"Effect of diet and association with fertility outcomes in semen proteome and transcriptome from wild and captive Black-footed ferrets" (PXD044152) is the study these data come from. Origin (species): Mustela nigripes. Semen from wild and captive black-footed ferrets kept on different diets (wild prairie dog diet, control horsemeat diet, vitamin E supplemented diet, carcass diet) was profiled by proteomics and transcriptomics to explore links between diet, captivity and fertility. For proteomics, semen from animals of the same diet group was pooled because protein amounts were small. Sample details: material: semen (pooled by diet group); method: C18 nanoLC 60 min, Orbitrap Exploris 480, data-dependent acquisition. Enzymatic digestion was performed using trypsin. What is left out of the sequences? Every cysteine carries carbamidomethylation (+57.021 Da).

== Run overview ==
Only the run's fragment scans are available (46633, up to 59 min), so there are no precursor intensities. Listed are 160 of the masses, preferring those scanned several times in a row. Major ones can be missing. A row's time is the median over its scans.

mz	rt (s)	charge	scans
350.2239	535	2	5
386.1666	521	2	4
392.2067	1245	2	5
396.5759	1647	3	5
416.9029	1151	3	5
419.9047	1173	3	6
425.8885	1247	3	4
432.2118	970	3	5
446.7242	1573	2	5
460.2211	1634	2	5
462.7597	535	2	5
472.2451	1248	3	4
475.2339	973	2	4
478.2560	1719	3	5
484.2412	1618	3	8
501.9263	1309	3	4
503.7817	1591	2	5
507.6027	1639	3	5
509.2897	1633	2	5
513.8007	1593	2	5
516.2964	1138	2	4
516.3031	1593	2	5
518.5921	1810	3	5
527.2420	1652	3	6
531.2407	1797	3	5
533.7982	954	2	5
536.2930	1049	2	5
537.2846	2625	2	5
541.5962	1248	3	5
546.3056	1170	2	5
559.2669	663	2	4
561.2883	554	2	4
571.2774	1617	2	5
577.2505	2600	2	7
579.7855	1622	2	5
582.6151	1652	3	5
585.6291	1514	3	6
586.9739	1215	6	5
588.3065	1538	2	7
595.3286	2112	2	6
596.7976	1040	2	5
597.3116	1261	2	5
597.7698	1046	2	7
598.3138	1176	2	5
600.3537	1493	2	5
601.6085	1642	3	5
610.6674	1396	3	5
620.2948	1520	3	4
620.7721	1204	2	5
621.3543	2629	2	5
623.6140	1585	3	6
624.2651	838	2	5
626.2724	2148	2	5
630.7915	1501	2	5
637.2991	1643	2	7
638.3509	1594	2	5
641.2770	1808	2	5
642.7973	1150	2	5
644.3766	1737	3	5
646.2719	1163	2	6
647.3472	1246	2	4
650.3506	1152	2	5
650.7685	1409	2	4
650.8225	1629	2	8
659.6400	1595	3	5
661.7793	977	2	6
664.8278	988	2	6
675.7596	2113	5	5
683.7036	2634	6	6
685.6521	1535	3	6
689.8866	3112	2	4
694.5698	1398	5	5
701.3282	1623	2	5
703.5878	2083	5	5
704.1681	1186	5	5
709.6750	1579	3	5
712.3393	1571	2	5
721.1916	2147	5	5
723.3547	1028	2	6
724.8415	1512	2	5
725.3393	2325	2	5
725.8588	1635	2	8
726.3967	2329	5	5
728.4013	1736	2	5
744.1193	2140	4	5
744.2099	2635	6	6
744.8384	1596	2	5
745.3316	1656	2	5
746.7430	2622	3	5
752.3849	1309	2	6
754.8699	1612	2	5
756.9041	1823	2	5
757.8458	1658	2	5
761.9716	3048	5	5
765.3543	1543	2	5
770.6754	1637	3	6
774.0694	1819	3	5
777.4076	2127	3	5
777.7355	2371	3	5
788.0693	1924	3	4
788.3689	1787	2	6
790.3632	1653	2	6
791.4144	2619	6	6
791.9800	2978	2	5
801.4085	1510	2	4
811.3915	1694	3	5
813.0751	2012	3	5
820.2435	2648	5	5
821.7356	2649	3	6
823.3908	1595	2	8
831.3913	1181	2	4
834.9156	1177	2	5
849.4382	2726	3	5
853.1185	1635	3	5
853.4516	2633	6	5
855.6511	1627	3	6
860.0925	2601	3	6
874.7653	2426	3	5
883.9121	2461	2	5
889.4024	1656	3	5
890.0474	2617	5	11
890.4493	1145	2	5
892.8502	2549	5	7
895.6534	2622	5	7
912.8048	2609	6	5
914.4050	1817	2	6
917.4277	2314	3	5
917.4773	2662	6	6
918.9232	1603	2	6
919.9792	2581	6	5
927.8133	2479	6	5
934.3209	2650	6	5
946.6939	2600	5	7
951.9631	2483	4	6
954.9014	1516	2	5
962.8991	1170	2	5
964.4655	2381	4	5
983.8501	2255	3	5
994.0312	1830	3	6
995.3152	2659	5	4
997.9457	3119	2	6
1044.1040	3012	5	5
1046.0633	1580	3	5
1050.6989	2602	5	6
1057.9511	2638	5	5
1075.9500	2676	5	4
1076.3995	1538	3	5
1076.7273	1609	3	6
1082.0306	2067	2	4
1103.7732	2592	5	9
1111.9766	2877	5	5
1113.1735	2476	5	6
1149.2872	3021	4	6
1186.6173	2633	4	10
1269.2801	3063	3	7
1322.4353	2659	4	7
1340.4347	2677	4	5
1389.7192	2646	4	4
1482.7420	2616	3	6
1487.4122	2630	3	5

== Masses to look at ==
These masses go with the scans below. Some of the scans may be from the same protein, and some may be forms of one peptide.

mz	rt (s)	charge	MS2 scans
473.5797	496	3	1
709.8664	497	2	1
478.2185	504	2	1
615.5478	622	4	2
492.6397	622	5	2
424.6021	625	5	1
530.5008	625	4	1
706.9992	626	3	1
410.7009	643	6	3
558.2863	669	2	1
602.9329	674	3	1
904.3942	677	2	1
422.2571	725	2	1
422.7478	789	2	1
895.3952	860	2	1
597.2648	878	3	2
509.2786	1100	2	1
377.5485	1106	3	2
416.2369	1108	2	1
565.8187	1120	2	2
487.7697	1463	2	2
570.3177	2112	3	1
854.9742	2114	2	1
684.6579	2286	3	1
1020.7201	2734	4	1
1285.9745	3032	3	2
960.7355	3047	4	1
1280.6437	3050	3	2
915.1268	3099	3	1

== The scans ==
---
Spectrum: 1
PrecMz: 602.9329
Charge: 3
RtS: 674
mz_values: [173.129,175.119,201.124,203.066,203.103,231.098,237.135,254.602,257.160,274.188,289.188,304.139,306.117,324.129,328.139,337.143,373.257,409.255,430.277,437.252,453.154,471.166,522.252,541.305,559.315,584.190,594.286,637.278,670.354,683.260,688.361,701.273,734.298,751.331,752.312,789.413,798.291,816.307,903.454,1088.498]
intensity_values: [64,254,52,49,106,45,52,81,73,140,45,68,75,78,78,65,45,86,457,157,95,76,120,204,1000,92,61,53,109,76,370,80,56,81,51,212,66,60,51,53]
Annotation: {"y1 +R": 175.119, "y2 +V": 274.188, "y3 +V": 373.257, "y4 +G": 430.277, "y5 +E": 559.315, "y6 +E": 688.361, "y7 +T": 789.413, "y8 +N": 903.454, "b3 +EGH": 324.129, "b4 +M[Oxidation]": 471.166, "b6 +MV": 701.273, "b7 +D": 816.307, "y2-NH3": 257.160, "y5-H2O": 541.305, "y6-H2O": 670.354, "y10-NH3": 1088.498, "y11-NH3++": 594.286, "b3-H2O": 306.117, "b4-H2O": 453.154, "b5-H2O": 584.190, "b6-CH4SO": 637.278, "b6-H2O": 683.260, "b7-H2O": 798.291, "internal-DS": 203.066, "internal-TE-CO": 203.103, "internal-TE": 231.098}
Match: EGHM[Oxidation]MVDSNTEEGVVR with an M+1 precursor (0.98)
From: L-amino-acid oxidase (IL4I1, A0A8U0T237, Mustela putorius)

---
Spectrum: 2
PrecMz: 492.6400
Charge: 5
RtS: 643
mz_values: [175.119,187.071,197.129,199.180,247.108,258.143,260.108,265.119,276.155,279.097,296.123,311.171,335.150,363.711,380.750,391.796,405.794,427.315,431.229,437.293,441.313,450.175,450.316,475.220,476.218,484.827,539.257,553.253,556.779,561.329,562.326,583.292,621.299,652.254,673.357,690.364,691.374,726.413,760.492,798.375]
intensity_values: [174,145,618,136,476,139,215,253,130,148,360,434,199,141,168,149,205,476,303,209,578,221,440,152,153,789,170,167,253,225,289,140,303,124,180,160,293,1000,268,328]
Annotation: {"y1 +R": 175.119, "y8++": 431.229, "y11++ +GGH": 556.779, "y12++ +E": 621.299, "b8++": 553.253}
Match: RPFWHDEHIEGGHSSTARPSR (0.90)
From: L-amino-acid oxidase (IL4I1, A0A8U0T237, Mustela putorius)

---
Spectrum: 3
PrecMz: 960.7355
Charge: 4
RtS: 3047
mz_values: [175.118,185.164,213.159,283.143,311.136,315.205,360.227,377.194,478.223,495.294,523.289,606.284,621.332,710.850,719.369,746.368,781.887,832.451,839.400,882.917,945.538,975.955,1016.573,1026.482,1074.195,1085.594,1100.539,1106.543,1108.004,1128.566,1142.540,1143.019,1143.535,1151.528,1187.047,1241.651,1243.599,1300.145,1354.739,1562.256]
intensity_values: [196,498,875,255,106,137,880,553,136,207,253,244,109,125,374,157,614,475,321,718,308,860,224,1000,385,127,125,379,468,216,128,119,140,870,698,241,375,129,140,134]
Annotation: {"y1 +R": 175.118, "y3 +AM": 377.194, "y5++ +ED": 311.136, "y13++": 710.850, "y14++ +A": 746.368, "y15++ +A": 781.887, "y16++ +D": 839.400, "y17++ +S": 882.917, "y18++ +W": 975.955, "y19++ +T": 1026.482, "y20++ +Y": 1108.004, "y21++ +S": 1151.528, "y22++ +A": 1187.047, "y30++": 1562.256, "y31+++ +P": 1074.195, "y32+++ +P": 1106.543, "b2 +VI": 213.159, "b3 +F": 360.227, "b4 +Y": 523.289, "b11": 1128.566, "b12 +L": 1241.651, "b13 +L": 1354.739, "y21-NH3++": 1143.019, "a2": 185.164, "a4": 495.294}
Match: VIFYPPPGEGALLLASYTWSDAAASFAGLRPEDAMR (0.99)
From: L-amino-acid oxidase (IL4I1, A0A8U0T237, Mustela putorius)

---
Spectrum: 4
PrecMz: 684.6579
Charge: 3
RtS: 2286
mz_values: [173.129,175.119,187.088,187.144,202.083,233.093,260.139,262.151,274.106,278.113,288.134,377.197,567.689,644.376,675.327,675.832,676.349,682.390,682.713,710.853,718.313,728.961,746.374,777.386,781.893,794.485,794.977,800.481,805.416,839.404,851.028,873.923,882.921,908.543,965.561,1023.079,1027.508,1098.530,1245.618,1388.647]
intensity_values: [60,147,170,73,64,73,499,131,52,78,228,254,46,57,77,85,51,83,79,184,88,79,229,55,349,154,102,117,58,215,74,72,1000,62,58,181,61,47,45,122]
Against scan 3, the neutral mass is about 1787.96 Da lighter. Recurring here: scan 3's y1, y3, y13++, y14++, y15++, y16++ and y17++.
Annotation: {"y1 +R": 175.119, "y3 +AM": 377.197, "y6 +PED": 718.313, "y13++": 710.853, "y14++ +A": 746.374, "y15++ +A": 781.893, "y16++ +D": 839.404, "y17++ +S": 882.921, "b2 +TW": 288.134, "y9-NH3": 1027.508, "y10-NH3": 1098.530, "y11-NH3": 1245.618, "a2": 260.139, "internal-SDA": 274.106}
Match: TWSDAAASFAGLRPEDAMR (0.99)
From: L-amino-acid oxidase (IL4I1, A0A8U0T237, Mustela putorius)

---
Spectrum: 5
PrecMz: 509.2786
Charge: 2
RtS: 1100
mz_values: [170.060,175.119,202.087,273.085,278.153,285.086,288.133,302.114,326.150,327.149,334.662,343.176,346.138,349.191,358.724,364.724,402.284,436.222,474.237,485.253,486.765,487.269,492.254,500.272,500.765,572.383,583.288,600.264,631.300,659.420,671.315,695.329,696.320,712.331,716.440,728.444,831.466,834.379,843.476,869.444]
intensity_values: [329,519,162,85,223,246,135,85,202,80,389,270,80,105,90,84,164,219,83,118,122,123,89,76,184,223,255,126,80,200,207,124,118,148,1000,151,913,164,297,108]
Annotation: {"y1 +R": 175.119, "y3 +VK": 402.284, "y5 +GI": 572.383, "y6 +S": 659.420, "y7 +G": 716.440, "y7++": 358.724, "y8 +D": 831.466, "b2 +WD": 302.114, "precursor-H2O++": 500.272, "precursor-NH3++": 500.765}
Match: WDGSGIVKR (0.99)
From: L-amino-acid oxidase (IL4I1, A0A8U0T237, Mustela putorius)

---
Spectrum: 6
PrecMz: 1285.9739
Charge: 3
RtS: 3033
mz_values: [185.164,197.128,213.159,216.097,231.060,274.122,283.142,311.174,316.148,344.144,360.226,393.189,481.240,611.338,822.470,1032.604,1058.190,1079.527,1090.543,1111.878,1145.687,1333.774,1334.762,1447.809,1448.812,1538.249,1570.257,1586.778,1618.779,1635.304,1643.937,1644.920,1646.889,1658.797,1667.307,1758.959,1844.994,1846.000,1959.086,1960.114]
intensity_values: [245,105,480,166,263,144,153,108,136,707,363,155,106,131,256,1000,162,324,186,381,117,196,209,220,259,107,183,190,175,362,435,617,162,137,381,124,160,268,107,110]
Against scan 3, this peptide measures about 15.99 Da heavier. Recurring here: scan 3's b2 and b3. Moved by the same mass, divided by the ion's charge: that scan's y3 to 393.189, y30++ to 1570.257.
Annotation: {"y3 +AM[Oxidation]R": 393.189, "y30++": 1570.257, "y31++ +P": 1618.779, "y32++ +P": 1667.307, "b2 +VI": 213.159, "b3 +F": 360.226, "y30-CH4SO++": 1538.249, "y31-CH4SO++": 1586.778, "y32-CH4SO++": 1635.304, "y32-NH3++": 1658.797, "a2": 185.164}
Match: VIFYPPPGEGALLLASYTWSDAAASFAGLRPEDAM[Oxidation]R (0.60); anything else (0.40)
From: L-amino-acid oxidase (IL4I1, A0A8U0T237, Mustela putorius), if the peptide is right

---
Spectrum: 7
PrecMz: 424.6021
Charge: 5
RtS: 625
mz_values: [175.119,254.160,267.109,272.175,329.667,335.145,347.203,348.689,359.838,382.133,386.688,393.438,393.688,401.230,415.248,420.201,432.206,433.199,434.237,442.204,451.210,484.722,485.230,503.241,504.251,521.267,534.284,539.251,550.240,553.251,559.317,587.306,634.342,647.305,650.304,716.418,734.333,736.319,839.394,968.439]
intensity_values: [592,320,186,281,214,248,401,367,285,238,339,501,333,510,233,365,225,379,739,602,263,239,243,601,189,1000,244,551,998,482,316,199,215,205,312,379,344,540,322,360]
Compared with scan 2, this peptide measures about 340.19 Da lighter. Shared peaks include that scan's b8++ and y1. Moved by the same mass, divided by the ion's charge: that scan's y11++ to 386.688 (y8++ here), y12++ to 451.210 (y9++ here).
Annotation: {"y1 +R": 175.119, "y3 +TA": 347.203, "y4 +S": 434.237, "y5 +S": 521.267, "y6++ +H": 329.667, "y8++ +GG": 386.688, "y9++ +E": 451.210, "b2 +RP": 254.160, "b3 +F": 401.230, "b4 +W": 587.306, "b6 +HD": 839.394, "b6++": 420.201, "b7 +E": 968.439, "b7++": 484.722, "b8++ +H": 553.251, "y9-H2O++": 442.204, "a4": 559.317, "internal-EH": 267.109, "internal-HDE": 382.133}
Match: RPFWHDEHIEGGHSSTAR (0.99)
From: L-amino-acid oxidase (IL4I1, A0A8U0T237, Mustela putorius)

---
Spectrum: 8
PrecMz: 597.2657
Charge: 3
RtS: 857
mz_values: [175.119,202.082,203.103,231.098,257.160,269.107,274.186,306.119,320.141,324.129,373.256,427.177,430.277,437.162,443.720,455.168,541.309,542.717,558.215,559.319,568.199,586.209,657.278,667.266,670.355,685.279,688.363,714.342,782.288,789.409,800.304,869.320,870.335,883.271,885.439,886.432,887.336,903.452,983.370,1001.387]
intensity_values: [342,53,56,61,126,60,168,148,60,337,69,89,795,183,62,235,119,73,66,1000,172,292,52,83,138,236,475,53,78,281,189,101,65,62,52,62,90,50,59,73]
Annotation: {"y1 +R": 175.119, "y2 +V": 274.186, "y3 +V": 373.256, "y4 +G": 430.277, "y5 +E": 559.319, "y6 +E": 688.363, "y7 +T": 789.409, "y8 +N": 903.452, "b3 +EGH": 324.129, "b4 +M": 455.168, "b5 +M": 586.209, "b6 +V": 685.279, "b7 +D": 800.304, "b8 +S": 887.336, "b9 +N": 1001.387, "y2-NH3": 257.160, "y5-H2O": 541.309, "y6-H2O": 670.355, "y8-H2O": 885.439, "y8-NH3": 886.432, "y8-NH3++": 443.720, "b3-H2O": 306.119, "b4-H2O": 437.162, "b5-H2O": 568.199, "b6-H2O": 667.266, "b7-H2O": 782.288, "b8-H2O": 869.320, "b9-H2O": 983.370, "b10-H2O++": 542.717, "a4": 427.177, "a5": 558.215, "internal-SN": 202.082, "internal-TE-CO": 203.103, "internal-TE": 231.098, "internal-HM": 269.107}
Match: EGHMMVDSNTEEGVVR (0.99)
From: L-amino-acid oxidase (IL4I1, A0A8U0T237, Mustela putorius)

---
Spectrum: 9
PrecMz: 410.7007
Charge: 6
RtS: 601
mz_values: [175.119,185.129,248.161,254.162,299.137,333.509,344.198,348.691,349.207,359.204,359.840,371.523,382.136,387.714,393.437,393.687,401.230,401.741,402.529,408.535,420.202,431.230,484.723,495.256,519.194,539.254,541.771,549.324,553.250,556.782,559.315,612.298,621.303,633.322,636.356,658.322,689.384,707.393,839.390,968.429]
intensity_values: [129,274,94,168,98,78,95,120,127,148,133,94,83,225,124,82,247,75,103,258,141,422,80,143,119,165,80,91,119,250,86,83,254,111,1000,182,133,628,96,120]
The same neutral mass as scan 2, at another charge. Shared peaks include scan 2's b8++, y1, y8++, y11++ and y12++.
Annotation: {"y1 +R": 175.119, "y3 +PS": 359.204, "y6++ +TAR": 344.198, "y7++ +S": 387.714, "y8++ +S": 431.230, "y9+++ +H": 333.509, "y11++ +GG": 556.782, "y11+++": 371.523, "y12++ +E": 621.303, "b2 +RP": 254.162, "b3 +F": 401.230, "b6 +WHD": 839.390, "b6++": 420.202, "b7 +E": 968.429, "b7++": 484.723, "b8++ +H": 553.250, "y12-H2O++": 612.298, "internal-HDE": 382.136, "internal-HDEH": 519.194}
Match: RPFWHDEHIEGGHSSTARPSR (0.99)
From: L-amino-acid oxidase (IL4I1, A0A8U0T237, Mustela putorius)

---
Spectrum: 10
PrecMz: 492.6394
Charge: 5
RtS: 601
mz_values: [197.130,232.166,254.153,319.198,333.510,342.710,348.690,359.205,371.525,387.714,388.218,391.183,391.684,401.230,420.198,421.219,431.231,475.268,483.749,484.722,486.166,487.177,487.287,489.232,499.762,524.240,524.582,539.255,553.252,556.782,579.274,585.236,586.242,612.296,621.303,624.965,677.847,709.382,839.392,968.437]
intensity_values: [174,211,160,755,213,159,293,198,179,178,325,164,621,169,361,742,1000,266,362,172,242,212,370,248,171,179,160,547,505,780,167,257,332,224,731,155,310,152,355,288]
Same neutral mass as scan 9, in a different charge state and at about the same time. Recurring here: that scan's b8++, y3, y7++, y8++, y9+++, y11++, y11+++ and y12++.
Annotation: {"y3 +PSR": 359.205, "y7++": 387.714, "y8++ +S": 431.231, "y9++ +H": 499.762, "y9+++": 333.510, "y11++ +GG": 556.782, "y11+++": 371.525, "y12++ +E": 621.303, "y13++ +I": 677.847, "y16+++ +DEH": 579.274, "y17+++ +H": 624.965, "b3 +RPF": 401.230, "b6 +WHD": 839.392, "b6++": 420.198, "b7 +E": 968.437, "b7++": 484.722, "b8++ +H": 553.252, "y12-H2O++": 612.296, "precursor-NH3^5": 489.232, "internal-FWHD": 586.242}
Match: RPFWHDEHIEGGHSSTARPSR (0.99)
From: L-amino-acid oxidase (IL4I1, A0A8U0T237, Mustela putorius)

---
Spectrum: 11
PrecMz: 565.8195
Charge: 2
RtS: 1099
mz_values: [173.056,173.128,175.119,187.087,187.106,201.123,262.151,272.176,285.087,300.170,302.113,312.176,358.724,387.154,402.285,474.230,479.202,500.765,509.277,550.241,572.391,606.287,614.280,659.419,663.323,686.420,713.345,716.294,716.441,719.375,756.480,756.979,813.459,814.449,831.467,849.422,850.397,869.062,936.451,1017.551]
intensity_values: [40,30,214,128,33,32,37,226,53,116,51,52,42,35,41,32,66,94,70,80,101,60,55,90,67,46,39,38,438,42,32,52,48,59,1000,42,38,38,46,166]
Compared with scan 5, the neutral mass is about 113.08 Da heavier. Recurring here: scan 5's y1, y3, y5, y6, y7, y7++ and y8.
Annotation: {"y1 +R": 175.119, "y3 +VK": 402.285, "y5 +GI": 572.391, "y6 +S": 659.419, "y7 +G": 716.441, "y7++": 358.724, "y8 +D": 831.467, "y9 +W": 1017.551, "y9++": 509.277, "b2 +LW": 300.170, "y8-H2O": 813.459, "y8-NH3": 814.449, "y9-NH3++": 500.765, "a2": 272.176, "internal-DG": 173.056, "internal-WD": 302.113}
Match: LWDGSGIVKR (0.99)
From: L-amino-acid oxidase (IL4I1, A0A8U0T237, Mustela putorius)

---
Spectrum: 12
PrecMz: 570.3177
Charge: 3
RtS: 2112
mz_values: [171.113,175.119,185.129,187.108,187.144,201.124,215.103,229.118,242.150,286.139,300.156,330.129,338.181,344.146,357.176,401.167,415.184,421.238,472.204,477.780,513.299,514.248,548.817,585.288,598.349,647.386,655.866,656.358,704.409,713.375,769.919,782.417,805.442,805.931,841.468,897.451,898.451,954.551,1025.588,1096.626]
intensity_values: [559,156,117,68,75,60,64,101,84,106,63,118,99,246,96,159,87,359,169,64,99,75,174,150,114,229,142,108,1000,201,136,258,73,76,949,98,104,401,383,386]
Annotation: {"y1 +R": 175.119, "y2 +Y": 338.181, "y5 +PIV": 647.386, "y6 +G": 704.409, "y7 +H": 841.468, "y7++": 421.238, "y8 +L": 954.551, "y8++": 477.780, "y9 +A": 1025.588, "y9++": 513.299, "y10 +A": 1096.626, "y10++": 548.817, "y11++ +V": 598.349, "y12++ +D": 655.866, "y13++ +D": 713.375, "y14++ +L": 769.919, "y15++ +A": 805.442, "b2 +VA": 171.113, "b5 +LDD": 514.248, "internal-AL": 185.129, "internal-DV-CO": 187.108, "internal-LD-CO": 201.124, "internal-DV": 215.103, "internal-LD": 229.118, "internal-VAA": 242.150, "internal-DVA": 286.139, "internal-ALD": 300.156, "internal-DDV": 330.129, "internal-LDD": 344.146, "internal-DVAA": 357.176, "internal-DDVA": 401.167, "internal-ALDD": 415.184}
Match: VALDDVAALHGPIVYR (0.99)
From: L-amino-acid oxidase (IL4I1, A0A8U0T237, Mustela putorius)

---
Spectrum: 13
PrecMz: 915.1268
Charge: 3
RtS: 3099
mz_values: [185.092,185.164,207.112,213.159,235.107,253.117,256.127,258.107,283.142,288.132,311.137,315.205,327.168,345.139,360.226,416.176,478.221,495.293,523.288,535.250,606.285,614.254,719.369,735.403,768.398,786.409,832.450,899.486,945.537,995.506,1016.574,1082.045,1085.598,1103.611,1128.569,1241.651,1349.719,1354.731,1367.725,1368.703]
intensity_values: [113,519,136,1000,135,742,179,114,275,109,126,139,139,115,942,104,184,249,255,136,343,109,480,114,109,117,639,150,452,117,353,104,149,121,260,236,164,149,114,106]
Relative to scan 3, this peptide measures about 1096.55 Da lighter. Recurring here: that scan's b2, b3, b4, b11, b12 and b13.
Annotation: {"y2 +SF": 253.117, "b2 +VI": 213.159, "b3 +F": 360.226, "b4 +Y": 523.288, "b11": 1128.569, "b12 +L": 1241.651, "b13 +L": 1354.731, "y2-H2O": 235.107, "a2": 185.164, "a4": 495.293, "internal-EGA": 258.107, "internal-FY-CO": 283.142, "internal-TW": 288.132, "internal-FY": 311.137, "internal-SDAA": 345.139, "internal-PPPGEG": 535.250}
Match: VIFYPPPGEGALLLASYTWSDAAASF (0.90)
From: L-amino-acid oxidase (IL4I1, A0A8U0T237, Mustela putorius)

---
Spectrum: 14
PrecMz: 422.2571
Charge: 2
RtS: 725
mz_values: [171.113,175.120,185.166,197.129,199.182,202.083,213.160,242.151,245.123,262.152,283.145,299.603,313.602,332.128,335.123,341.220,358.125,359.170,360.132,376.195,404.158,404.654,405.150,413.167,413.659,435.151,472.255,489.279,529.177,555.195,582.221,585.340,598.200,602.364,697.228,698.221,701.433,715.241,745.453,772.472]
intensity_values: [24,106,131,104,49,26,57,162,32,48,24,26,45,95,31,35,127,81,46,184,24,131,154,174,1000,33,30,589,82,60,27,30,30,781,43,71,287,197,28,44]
Annotation: {"y1 +R": 175.120, "y2 +S": 262.152, "y3 +N": 376.195, "y4 +I": 489.279, "y5 +L": 602.364, "y6 +V": 701.433, "y7 +A": 772.472, "b3 +AAV": 242.151, "y2-NH3": 245.123, "y3-NH3": 359.170, "y4-NH3": 472.255, "y5-NH3": 585.340, "internal-AV": 171.113, "internal-VL-CO": 185.166, "internal-NS": 202.083, "internal-VL": 213.160, "internal-LIN": 341.220}
Match: AAVLINSR (0.99)
From: L-amino-acid oxidase (IL4I1, A0A8U0T237, Mustela putorius)

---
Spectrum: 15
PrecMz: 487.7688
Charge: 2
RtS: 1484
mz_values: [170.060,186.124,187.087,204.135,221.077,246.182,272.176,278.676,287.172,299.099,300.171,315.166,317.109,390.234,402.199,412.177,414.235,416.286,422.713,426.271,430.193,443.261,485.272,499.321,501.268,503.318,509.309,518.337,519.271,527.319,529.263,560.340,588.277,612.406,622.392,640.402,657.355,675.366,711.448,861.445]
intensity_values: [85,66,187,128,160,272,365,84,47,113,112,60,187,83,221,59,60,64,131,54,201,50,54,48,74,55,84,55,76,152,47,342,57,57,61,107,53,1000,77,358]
Relative to scan 11, the neutral mass is about 156.10 Da lighter. Recurring here: that scan's b2. Shifted by that mass: that scan's y3 to 246.182 (y2 here), y5 to 416.286 (y4 here), y6 to 503.318 (y5 here), y7 to 560.340 (y6 here), y8 to 675.366 (y7 here).
Annotation: {"y2 +VK": 246.182, "y4 +GI": 416.286, "y5 +S": 503.318, "y6 +G": 560.340, "y7 +D": 675.366, "y8 +W": 861.445, "b2 +LW": 300.171, "y7-H2O": 657.355, "y8-NH3++": 422.713, "a2": 272.176, "internal-GSGI": 315.166, "internal-DGSG": 317.109}
Match: LWDGSGIVK (0.99)
From: L-amino-acid oxidase (IL4I1, A0A8U0T237, Mustela putorius)

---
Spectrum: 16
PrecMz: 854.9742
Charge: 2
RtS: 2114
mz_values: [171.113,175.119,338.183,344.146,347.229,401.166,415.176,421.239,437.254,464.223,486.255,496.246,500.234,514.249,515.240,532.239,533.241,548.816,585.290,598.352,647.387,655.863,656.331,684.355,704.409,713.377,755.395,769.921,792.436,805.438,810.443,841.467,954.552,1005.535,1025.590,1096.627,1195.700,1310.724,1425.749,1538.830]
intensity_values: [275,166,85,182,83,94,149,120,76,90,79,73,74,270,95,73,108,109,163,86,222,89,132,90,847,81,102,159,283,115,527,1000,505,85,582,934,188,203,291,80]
The same neutral mass as scan 12, at another charge and at about the same time. The peaks in common include scan 12's y9, y10, y10++, y11++, y12++, y13++, y14++ and y15++.
Annotation: {"y1 +R": 175.119, "y2 +Y": 338.183, "y3 +V": 437.254, "y5 +PI": 647.387, "y6 +G": 704.409, "y7 +H": 841.467, "y8 +L": 954.552, "y9 +A": 1025.590, "y10 +A": 1096.627, "y10++": 548.816, "y11 +V": 1195.700, "y11++": 598.352, "y12 +D": 1310.724, "y12++": 655.863, "y13 +D": 1425.749, "y13++": 713.377, "y14 +L": 1538.830, "y14++": 769.921, "y15++ +A": 805.438, "b2 +VA": 171.113, "b5 +LDD": 514.249, "b7 +VA": 684.355, "b8 +A": 755.395, "b10 +LH": 1005.535, "a5": 486.255, "internal-LDD": 344.146, "internal-DDVA": 401.166}
Match: VALDDVAALHGPIVYR (0.99)
From: L-amino-acid oxidase (IL4I1, A0A8U0T237, Mustela putorius)

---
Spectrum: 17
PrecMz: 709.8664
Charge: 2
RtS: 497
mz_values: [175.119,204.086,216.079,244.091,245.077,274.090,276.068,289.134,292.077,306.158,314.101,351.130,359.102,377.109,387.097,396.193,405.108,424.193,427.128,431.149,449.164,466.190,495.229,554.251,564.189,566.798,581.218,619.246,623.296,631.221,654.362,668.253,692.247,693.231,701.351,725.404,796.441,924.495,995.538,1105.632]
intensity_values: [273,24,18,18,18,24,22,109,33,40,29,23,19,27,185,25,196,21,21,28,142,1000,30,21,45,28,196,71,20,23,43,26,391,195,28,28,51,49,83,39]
Annotation: {"y1 +R": 175.119, "y6": 654.362, "y7 +A": 725.404, "y8 +A": 796.441, "y9 +Q": 924.495, "y10 +A": 995.538, "y11++ +H": 566.798, "b5": 424.193, "b6 +A": 495.229, "b7 +Q": 623.296, "precursor-NH3++": 701.351}
Match: GGATHAQAAHGITAR (0.99)
From: L-amino-acid oxidase (IL4I1, A0A8U0T237, Mustela putorius)

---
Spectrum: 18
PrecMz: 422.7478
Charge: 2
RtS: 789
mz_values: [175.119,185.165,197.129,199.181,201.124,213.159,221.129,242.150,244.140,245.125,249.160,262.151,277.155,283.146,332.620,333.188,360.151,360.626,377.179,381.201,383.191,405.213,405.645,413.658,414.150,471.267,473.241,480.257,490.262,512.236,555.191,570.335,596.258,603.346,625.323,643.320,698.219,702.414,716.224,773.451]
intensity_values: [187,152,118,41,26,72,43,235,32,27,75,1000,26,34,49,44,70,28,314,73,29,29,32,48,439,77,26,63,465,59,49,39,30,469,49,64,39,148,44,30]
Relative to scan 14, this peptide measures about 0.98 Da heavier. Shared peaks include scan 14's b3, y1 and y2. Moved by the same mass: scan 14's y3 to 377.179, y4 to 490.262, y5 to 603.346, y6 to 702.414, y7 to 773.451.
Annotation: {"y1 +R": 175.119, "y2 +S": 262.151, "y3 +N[Deamidated]": 377.179, "y4 +I": 490.262, "y5 +L": 603.346, "y6 +V": 702.414, "y7 +A": 773.451, "b3 +AAV": 242.150, "y2-H2O": 244.140, "y2-NH3": 245.125, "y3-NH3": 360.151, "internal-VL-CO": 185.165, "internal-VL": 213.159}
Match: AAVLIN[Deamidated]SR (0.99)
From: L-amino-acid oxidase (IL4I1, A0A8U0T237, Mustela putorius)

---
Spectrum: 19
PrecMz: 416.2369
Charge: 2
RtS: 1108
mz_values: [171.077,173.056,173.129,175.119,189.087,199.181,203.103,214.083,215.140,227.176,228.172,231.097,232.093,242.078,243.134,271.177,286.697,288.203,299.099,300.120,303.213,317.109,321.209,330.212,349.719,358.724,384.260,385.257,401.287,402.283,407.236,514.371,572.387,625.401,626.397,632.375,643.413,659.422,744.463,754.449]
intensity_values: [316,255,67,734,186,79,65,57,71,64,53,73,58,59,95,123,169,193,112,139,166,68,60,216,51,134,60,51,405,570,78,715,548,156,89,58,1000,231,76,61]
Against scan 5, the neutral mass is about 186.08 Da lighter. Recurring here: scan 5's y1, y3, y5, y6 and y7++.
Annotation: {"y1 +R": 175.119, "y2 +K": 303.213, "y3 +V": 402.283, "y5 +GI": 572.387, "y5++": 286.697, "y6 +S": 659.422, "y6++": 330.212, "y7++ +G": 358.724, "b2 +DG": 173.056, "b4 +SG": 317.109, "y3-NH3": 385.257, "y6-H2O++": 321.209, "y7-H2O++": 349.719, "b3-H2O": 242.078, "b4-H2O": 299.099, "a3": 232.093, "precursor-H2O++": 407.236, "internal-VK": 228.172}
Match: DGSGIVKR (0.99)
From: L-amino-acid oxidase (IL4I1, A0A8U0T237, Mustela putorius)

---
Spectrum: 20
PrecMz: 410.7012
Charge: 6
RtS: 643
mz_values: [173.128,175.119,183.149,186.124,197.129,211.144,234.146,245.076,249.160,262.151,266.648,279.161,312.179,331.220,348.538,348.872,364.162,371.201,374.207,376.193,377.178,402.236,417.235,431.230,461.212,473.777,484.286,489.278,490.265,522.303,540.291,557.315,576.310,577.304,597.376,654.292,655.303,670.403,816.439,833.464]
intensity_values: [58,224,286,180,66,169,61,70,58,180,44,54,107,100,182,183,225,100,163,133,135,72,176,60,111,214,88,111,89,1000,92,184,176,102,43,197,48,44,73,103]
Annotation: {"y1 +R": 175.119, "y2 +S": 262.151, "y8++": 431.230}
Match: RPFWHDEHIEGGHSSTARPSR (0.60); anything else (0.40)
From: L-amino-acid oxidase (IL4I1, A0A8U0T237, Mustela putorius), if the peptide is right

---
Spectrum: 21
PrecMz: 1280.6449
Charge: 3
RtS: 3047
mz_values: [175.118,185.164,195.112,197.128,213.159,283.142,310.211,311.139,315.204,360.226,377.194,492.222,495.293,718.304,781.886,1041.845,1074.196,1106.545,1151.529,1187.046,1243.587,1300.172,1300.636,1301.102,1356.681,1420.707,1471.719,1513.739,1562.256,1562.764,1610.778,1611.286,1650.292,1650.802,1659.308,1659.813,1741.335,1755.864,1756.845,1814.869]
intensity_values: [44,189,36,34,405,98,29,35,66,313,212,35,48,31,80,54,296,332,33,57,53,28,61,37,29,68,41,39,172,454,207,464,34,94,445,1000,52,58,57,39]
The same neutral mass as scan 3, at another charge and at about the same time. Recurring here: scan 3's b3, y1, y3, y5++, y15++, y21++, y22++ and y30++.
Annotation: {"y1 +R": 175.118, "y3 +AM": 377.194, "y4 +D": 492.222, "y5++ +E": 311.139, "y13": 1420.707, "y15 +AA": 1562.764, "y15++": 781.886, "y21++": 1151.529, "y22++ +A": 1187.046, "y23++ +L": 1243.587, "y25++ +LL": 1356.681, "y29++": 1513.739, "y30++ +P": 1562.256, "y31++ +P": 1610.778, "y32++ +P": 1659.308, "b2 +VI": 213.159, "b3 +F": 360.226, "y32-H2O++": 1650.292, "y32-NH3++": 1650.802, "a2": 185.164, "internal-PP": 195.112, "y31++ isotope": 1611.286, "y32++ isotope": 1659.813}
Match: VIFYPPPGEGALLLASYTWSDAAASFAGLRPEDAMR (0.90)
From: L-amino-acid oxidase (IL4I1, A0A8U0T237, Mustela putorius)

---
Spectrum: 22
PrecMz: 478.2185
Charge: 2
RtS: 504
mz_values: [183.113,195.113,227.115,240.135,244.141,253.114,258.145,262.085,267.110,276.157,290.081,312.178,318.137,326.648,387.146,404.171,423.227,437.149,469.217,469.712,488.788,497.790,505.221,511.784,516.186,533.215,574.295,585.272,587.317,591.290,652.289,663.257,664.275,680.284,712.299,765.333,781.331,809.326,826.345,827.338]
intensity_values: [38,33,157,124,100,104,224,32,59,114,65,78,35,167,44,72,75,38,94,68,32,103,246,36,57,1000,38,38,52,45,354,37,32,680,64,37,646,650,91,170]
Annotation: {"y2 +EK": 276.157, "y3 +F": 423.227, "y5 +CE": 712.299, "b2 +SR": 244.141, "b3 +C": 404.171, "b4 +E": 533.215, "b4++": 267.110, "b5 +F": 680.284, "b6 +E": 809.326, "y2-H2O": 258.145, "b2-NH3": 227.115, "b3-NH3": 387.146, "b4-NH3": 516.186, "b5-NH3": 663.257, "a4": 505.221, "a5": 652.289, "a6": 781.331, "precursor-H2O++": 469.217, "precursor-NH3++": 469.712, "internal-CE-CO": 262.085, "internal-CE": 290.081, "internal-CEF": 437.149}
Match: SRCEFEK (0.99)
From: L-amino-acid oxidase (IL4I1, A0A8U0T237, Mustela putorius)

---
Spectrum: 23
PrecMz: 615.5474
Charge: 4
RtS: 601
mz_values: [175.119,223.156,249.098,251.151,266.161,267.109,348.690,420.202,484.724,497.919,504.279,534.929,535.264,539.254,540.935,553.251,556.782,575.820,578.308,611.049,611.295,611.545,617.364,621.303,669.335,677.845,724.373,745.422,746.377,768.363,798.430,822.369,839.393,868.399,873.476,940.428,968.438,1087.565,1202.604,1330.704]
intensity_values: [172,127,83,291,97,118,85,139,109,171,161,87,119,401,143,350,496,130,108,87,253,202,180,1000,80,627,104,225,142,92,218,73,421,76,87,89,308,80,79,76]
Same neutral mass as scan 9, in a different charge state and at about the same time. Recurring here: that scan's b6, b6++, b7, b7++, b8++, y1, y11++ and y12++.
Annotation: {"y1 +R": 175.119, "y11++": 556.782, "y12++ +E": 621.303, "y13++ +I": 677.845, "y14++ +H": 746.377, "y14+++": 497.919, "y15+++ +E": 540.935, "y20+++": 768.363, "b5": 724.373, "b6 +D": 839.393, "b6++": 420.202, "b7 +E": 968.438, "b7++": 484.724, "b8++ +H": 553.251, "y13-NH3++": 669.335, "b6-NH3": 822.369, "precursor-H2O++++": 611.049, "precursor-NH3++++": 611.295, "internal-HI-CO": 223.156, "internal-EH-H2O": 249.098, "internal-HI": 251.151, "internal-EH": 267.109, "precursor-NH3++++ isotope": 611.545}
Match: RPFWHDEHIEGGHSSTARPSR (0.90)
From: L-amino-acid oxidase (IL4I1, A0A8U0T237, Mustela putorius)

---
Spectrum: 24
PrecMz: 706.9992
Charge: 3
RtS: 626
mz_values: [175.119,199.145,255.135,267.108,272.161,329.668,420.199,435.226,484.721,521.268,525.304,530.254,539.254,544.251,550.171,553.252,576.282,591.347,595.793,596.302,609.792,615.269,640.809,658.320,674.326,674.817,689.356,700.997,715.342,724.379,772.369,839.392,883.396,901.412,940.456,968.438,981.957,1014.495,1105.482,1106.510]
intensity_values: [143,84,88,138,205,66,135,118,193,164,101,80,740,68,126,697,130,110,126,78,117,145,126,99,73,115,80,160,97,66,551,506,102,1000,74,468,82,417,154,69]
Same neutral mass as scan 7, at another charge and at about the same time. Recurring here: that scan's b6, b6++, b7, b7++, b8++, y1, y5 and y6++.
Annotation: {"y1 +R": 175.119, "y5": 521.268, "y6 +H": 658.320, "y6++": 329.668, "y7 +G": 715.342, "y8 +G": 772.369, "y9 +E": 901.412, "y10 +I": 1014.495, "y11++ +H": 576.282, "y12++ +E": 640.809, "y17++": 981.957, "b5": 724.379, "b6 +D": 839.392, "b6++": 420.199, "b7 +E": 968.438, "b7++": 484.721, "b8 +H": 1105.482, "b8++": 553.252, "b9++ +I": 609.792, "b10++ +E": 674.326, "y9-H2O": 883.396, "b8-H2O++": 544.251, "precursor-H2O+++": 700.997, "internal-EH": 267.108}
Match: RPFWHDEHIEGGHSSTAR (0.99)
From: L-amino-acid oxidase (IL4I1, A0A8U0T237, Mustela putorius)

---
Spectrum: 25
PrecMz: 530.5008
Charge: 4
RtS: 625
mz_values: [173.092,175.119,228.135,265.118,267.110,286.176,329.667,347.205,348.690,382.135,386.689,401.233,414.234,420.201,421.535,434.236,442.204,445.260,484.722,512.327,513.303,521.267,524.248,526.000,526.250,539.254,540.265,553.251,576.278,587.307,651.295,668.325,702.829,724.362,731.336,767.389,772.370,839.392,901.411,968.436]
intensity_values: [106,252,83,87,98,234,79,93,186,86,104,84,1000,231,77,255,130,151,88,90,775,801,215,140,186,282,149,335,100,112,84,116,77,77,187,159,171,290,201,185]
Same neutral mass as scan 7, in a different charge state and at about the same time. The peaks in common include that scan's b7++, b8++, y1, y3, y4, y5, y6++ and y8++.
Annotation: {"y1 +R": 175.119, "y3 +TA": 347.205, "y4 +S": 434.236, "y5 +S": 521.267, "y6++ +H": 329.667, "y8 +GG": 772.370, "y8++": 386.689, "y9 +E": 901.411, "y11++ +HI": 576.278, "b3 +RPF": 401.233, "b4 +W": 587.307, "b5 +H": 724.362, "b6 +D": 839.392, "b6++": 420.201, "b7 +E": 968.436, "b7++": 484.722, "b8++ +H": 553.251, "b11++ +IEG": 702.829, "b12++ +G": 731.336, "y9-H2O++": 442.204, "precursor-H2O++++": 526.000, "precursor-NH3++++": 526.250, "internal-TA": 173.092, "internal-EH": 267.110, "internal-HDE": 382.135}
Match: RPFWHDEHIEGGHSSTAR (0.99)
From: L-amino-acid oxidase (IL4I1, A0A8U0T237, Mustela putorius)

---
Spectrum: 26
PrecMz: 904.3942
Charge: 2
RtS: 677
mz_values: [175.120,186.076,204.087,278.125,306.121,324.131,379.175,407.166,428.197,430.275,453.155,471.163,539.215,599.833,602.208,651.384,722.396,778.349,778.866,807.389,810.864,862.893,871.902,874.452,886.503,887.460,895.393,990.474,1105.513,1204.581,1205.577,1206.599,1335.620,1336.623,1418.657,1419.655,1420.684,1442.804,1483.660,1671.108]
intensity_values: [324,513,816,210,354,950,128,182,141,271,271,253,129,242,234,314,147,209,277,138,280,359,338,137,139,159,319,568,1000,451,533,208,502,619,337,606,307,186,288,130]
Annotation: {"y1 +R": 175.120, "y4 +GVV": 430.275, "y9": 990.474, "y10 +D": 1105.513, "y11 +V": 1204.581, "y12 +M": 1335.620, "b3 +EGH": 324.131, "b4 +M[Oxidation]": 471.163, "b5 +M": 602.208, "y13-CH4SO": 1418.657, "b3-H2O": 306.121, "b4-CH4SO": 407.166, "b4-H2O": 453.155, "y11 isotope": 1205.577, "y12 isotope": 1336.623, "y13-CH4SO isotope": 1419.655}
Match: EGHM[Oxidation]MVDSNTEEGVVR with an M+2 precursor (0.90)
From: L-amino-acid oxidase (IL4I1, A0A8U0T237, Mustela putorius)

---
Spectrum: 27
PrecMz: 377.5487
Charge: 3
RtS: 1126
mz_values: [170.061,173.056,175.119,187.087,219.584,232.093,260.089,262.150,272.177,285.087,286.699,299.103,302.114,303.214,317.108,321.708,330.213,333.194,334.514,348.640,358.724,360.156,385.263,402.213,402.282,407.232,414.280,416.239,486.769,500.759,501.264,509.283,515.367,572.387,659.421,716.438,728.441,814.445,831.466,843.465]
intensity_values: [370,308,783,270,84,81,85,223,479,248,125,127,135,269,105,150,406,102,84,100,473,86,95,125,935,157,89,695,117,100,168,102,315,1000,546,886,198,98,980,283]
The same neutral mass as scan 11, in a different charge state and at about the same time. Recurring here: that scan's y1, y3, y5, y6, y7, y7++, y8 and y9++.
Annotation: {"y1 +R": 175.119, "y2 +K": 303.214, "y3 +V": 402.282, "y4 +I": 515.367, "y5 +G": 572.387, "y5++": 286.699, "y6 +S": 659.421, "y6++": 330.213, "y7 +G": 716.438, "y7++": 358.724, "y8 +D": 831.466, "y8++": 416.239, "y9++ +W": 509.283, "y8-NH3": 814.445, "y8-H2O++": 407.232, "y9-NH3++": 500.759, "a2": 272.177, "internal-DG": 173.056, "internal-DGS": 260.089, "internal-WD": 302.114, "internal-DGSG": 317.108}
Match: LWDGSGIVKR (0.99)
From: L-amino-acid oxidase (IL4I1, A0A8U0T237, Mustela putorius)

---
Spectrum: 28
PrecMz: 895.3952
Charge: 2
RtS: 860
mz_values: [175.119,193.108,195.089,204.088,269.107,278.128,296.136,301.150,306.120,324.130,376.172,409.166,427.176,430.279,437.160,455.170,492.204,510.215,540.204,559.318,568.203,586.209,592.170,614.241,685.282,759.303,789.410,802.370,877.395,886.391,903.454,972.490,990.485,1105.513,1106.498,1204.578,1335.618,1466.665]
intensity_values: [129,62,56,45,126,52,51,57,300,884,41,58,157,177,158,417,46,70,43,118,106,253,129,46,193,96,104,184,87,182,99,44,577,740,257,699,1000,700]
The same neutral mass as scan 8, at another charge and at about the same time. Recurring here: that scan's b4, b5, b6, y1, y4, y5, y7 and y8.
Annotation: {"y1 +R": 175.119, "y4 +GVV": 430.279, "y5 +E": 559.318, "y7 +TE": 789.410, "y8 +N": 903.454, "y9 +S": 990.485, "y10 +D": 1105.513, "y11 +V": 1204.578, "y12 +M": 1335.618, "y13 +M": 1466.665, "y14++ +H": 802.370, "b3 +EGH": 324.130, "b4 +M": 455.170, "b5 +M": 586.209, "b6 +V": 685.282, "b3-H2O": 306.120, "b4-H2O": 437.160, "b5-H2O": 568.203, "a3": 296.136, "a4": 427.176, "precursor-H2O++": 886.391, "internal-GH": 195.089, "internal-HM": 269.107}
Match: EGHMMVDSNTEEGVVR (0.99)
From: L-amino-acid oxidase (IL4I1, A0A8U0T237, Mustela putorius)

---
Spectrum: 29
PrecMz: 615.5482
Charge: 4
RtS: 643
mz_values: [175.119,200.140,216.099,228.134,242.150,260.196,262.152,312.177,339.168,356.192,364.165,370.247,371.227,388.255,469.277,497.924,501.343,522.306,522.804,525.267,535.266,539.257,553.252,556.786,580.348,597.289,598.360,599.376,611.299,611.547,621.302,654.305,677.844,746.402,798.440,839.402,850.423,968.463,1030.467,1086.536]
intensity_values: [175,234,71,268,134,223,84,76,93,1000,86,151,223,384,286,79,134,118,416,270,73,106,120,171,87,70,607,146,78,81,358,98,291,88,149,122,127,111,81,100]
Same neutral mass as scan 2, at another charge and at about the same time. Shared peaks include scan 2's b8++, y1, y11++ and y12++.
Annotation: {"y1 +R": 175.119, "y2 +S": 262.152, "y11++": 556.786, "y12++ +E": 621.302, "y13++ +I": 677.844, "y14+++ +H": 497.924, "b6": 839.402, "b8++ +EH": 553.252, "precursor-NH3++++": 611.299, "precursor-NH3++++ isotope": 611.547}
Match: RPFWHDEHIEGGHSSTARPSR (0.90)
From: L-amino-acid oxidase (IL4I1, A0A8U0T237, Mustela putorius)

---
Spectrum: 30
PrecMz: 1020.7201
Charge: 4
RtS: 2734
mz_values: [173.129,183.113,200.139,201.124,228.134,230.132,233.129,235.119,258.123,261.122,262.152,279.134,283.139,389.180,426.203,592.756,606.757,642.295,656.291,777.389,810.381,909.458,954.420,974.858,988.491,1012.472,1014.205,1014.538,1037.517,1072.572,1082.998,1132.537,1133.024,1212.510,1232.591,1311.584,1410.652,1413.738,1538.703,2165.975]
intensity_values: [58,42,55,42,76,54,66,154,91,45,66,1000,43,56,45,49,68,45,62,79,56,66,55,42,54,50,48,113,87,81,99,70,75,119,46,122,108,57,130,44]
Annotation: {"y2 +PY": 279.134, "b2 +WA": 258.123, "b11": 1212.510, "b11++": 606.757, "b12 +V": 1311.584, "b12++": 656.291, "b13 +V": 1410.652, "b14 +Q": 1538.703, "y2-H2O": 261.122, "a2": 230.132, "internal-VQ-CO": 200.139, "internal-VQ": 228.134, "internal-PH": 235.119}
Match: WAEDPHSQGGFVVQPPLLWHEDKDEGPDYDWAVPY (0.60); anything else (0.40)
From: L-amino-acid oxidase (IL4I1, A0A8U0T237, Mustela putorius), if the peptide is right

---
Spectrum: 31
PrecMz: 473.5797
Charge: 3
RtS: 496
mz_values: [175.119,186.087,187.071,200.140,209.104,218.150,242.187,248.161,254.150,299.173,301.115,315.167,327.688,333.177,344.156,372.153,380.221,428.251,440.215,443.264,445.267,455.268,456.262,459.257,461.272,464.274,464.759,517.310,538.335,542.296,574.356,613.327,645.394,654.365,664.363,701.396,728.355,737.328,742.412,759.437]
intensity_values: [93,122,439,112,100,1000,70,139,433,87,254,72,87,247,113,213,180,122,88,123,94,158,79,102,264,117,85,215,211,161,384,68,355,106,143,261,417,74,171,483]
Annotation: {"y1 +R": 175.119, "y5": 517.310, "y6 +H": 654.365, "y6++": 327.688, "b3 +GGA": 186.087, "y4-NH3": 443.264}
Match: GGATHAQAAHGITAR (0.90)
From: L-amino-acid oxidase (IL4I1, A0A8U0T237, Mustela putorius)

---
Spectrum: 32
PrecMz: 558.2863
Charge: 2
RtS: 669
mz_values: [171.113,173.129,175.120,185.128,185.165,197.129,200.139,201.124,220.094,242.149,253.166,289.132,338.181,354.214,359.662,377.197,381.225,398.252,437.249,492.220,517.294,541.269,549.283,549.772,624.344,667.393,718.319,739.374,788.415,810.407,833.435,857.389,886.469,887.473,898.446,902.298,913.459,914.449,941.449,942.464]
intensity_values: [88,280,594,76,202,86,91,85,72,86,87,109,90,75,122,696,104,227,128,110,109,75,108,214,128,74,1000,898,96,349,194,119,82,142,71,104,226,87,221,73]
Against scan 4, this peptide measures about 936.39 Da lighter. The peaks in common include that scan's y1, y3 and y6.
Annotation: {"y1 +R": 175.120, "y3 +AM": 377.197, "y4 +D": 492.220, "y6 +PE": 718.319, "y6++": 359.662, "b3 +AGL": 242.149, "b4 +R": 398.252, "b6 +PE": 624.344, "b7 +D": 739.374, "b8 +A": 810.407, "b9 +M": 941.449, "y2-NH3": 289.132, "y7-NH3": 857.389, "b4-NH3": 381.225, "a9": 913.459, "precursor-H2O++": 549.283, "precursor-NH3++": 549.772, "internal-GL": 171.113}
Match: AGLRPEDAMR (0.99)
From: L-amino-acid oxidase (IL4I1, A0A8U0T237, Mustela putorius)

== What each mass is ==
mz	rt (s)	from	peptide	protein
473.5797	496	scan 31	GGATHAQAAHGITAR	IL4I1
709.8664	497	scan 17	GGATHAQAAHGITAR	IL4I1
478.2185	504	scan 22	SRCEFEK	IL4I1
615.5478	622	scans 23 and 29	RPFWHDEHIEGGHSSTARPSR	IL4I1
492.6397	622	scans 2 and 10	RPFWHDEHIEGGHSSTARPSR	IL4I1
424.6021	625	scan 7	RPFWHDEHIEGGHSSTAR	IL4I1
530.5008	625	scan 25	RPFWHDEHIEGGHSSTAR	IL4I1
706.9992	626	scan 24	RPFWHDEHIEGGHSSTAR	IL4I1
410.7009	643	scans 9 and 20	RPFWHDEHIEGGHSSTARPSR	IL4I1
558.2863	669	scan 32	AGLRPEDAMR	IL4I1
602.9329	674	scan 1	EGHM[Oxidation]MVDSNTEEGVVR with an M+1 precursor	IL4I1
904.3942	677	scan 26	EGHM[Oxidation]MVDSNTEEGVVR with an M+2 precursor	IL4I1
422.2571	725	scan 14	AAVLINSR	IL4I1
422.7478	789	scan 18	AAVLIN[Deamidated]SR	IL4I1
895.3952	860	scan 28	EGHMMVDSNTEEGVVR	IL4I1
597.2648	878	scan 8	EGHMMVDSNTEEGVVR	IL4I1
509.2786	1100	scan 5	WDGSGIVKR	IL4I1
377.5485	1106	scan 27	LWDGSGIVKR	IL4I1
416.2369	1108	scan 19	DGSGIVKR	IL4I1
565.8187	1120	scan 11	LWDGSGIVKR	IL4I1
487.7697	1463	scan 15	LWDGSGIVK	IL4I1
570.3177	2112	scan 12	VALDDVAALHGPIVYR	IL4I1
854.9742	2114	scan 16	VALDDVAALHGPIVYR	IL4I1
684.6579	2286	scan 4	TWSDAAASFAGLRPEDAMR	IL4I1
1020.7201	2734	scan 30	WAEDPHSQGGFVVQPPLLWHEDKDEGPDYDWAVPY (uncertain)	IL4I1, if the peptide is right
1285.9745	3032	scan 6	VIFYPPPGEGALLLASYTWSDAAASFAGLRPEDAM[Oxidation]R (uncertain)	IL4I1, if the peptide is right
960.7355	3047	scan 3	VIFYPPPGEGALLLASYTWSDAAASFAGLRPEDAMR	IL4I1
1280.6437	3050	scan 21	VIFYPPPGEGALLLASYTWSDAAASFAGLRPEDAMR	IL4I1
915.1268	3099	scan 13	VIFYPPPGEGALLLASYTWSDAAASF	IL4I1

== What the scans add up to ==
- Scans 1, 2, 3, 4, 5, 7, 8, 9, 10, 11, 12, 13, 14, 15, 16, 17, 18, 19, 21, 22, 23, 24, 25, 26, 27, 28, 29, 31 and 32: 15 peptides of L-amino-acid oxidase (IL4I1, A0A8U0T237, Mustela putorius). These scans cover residues 369-451, 513-536 and 542-563 of its 572 residues. Scans 6, 20 and 30 may belong here too.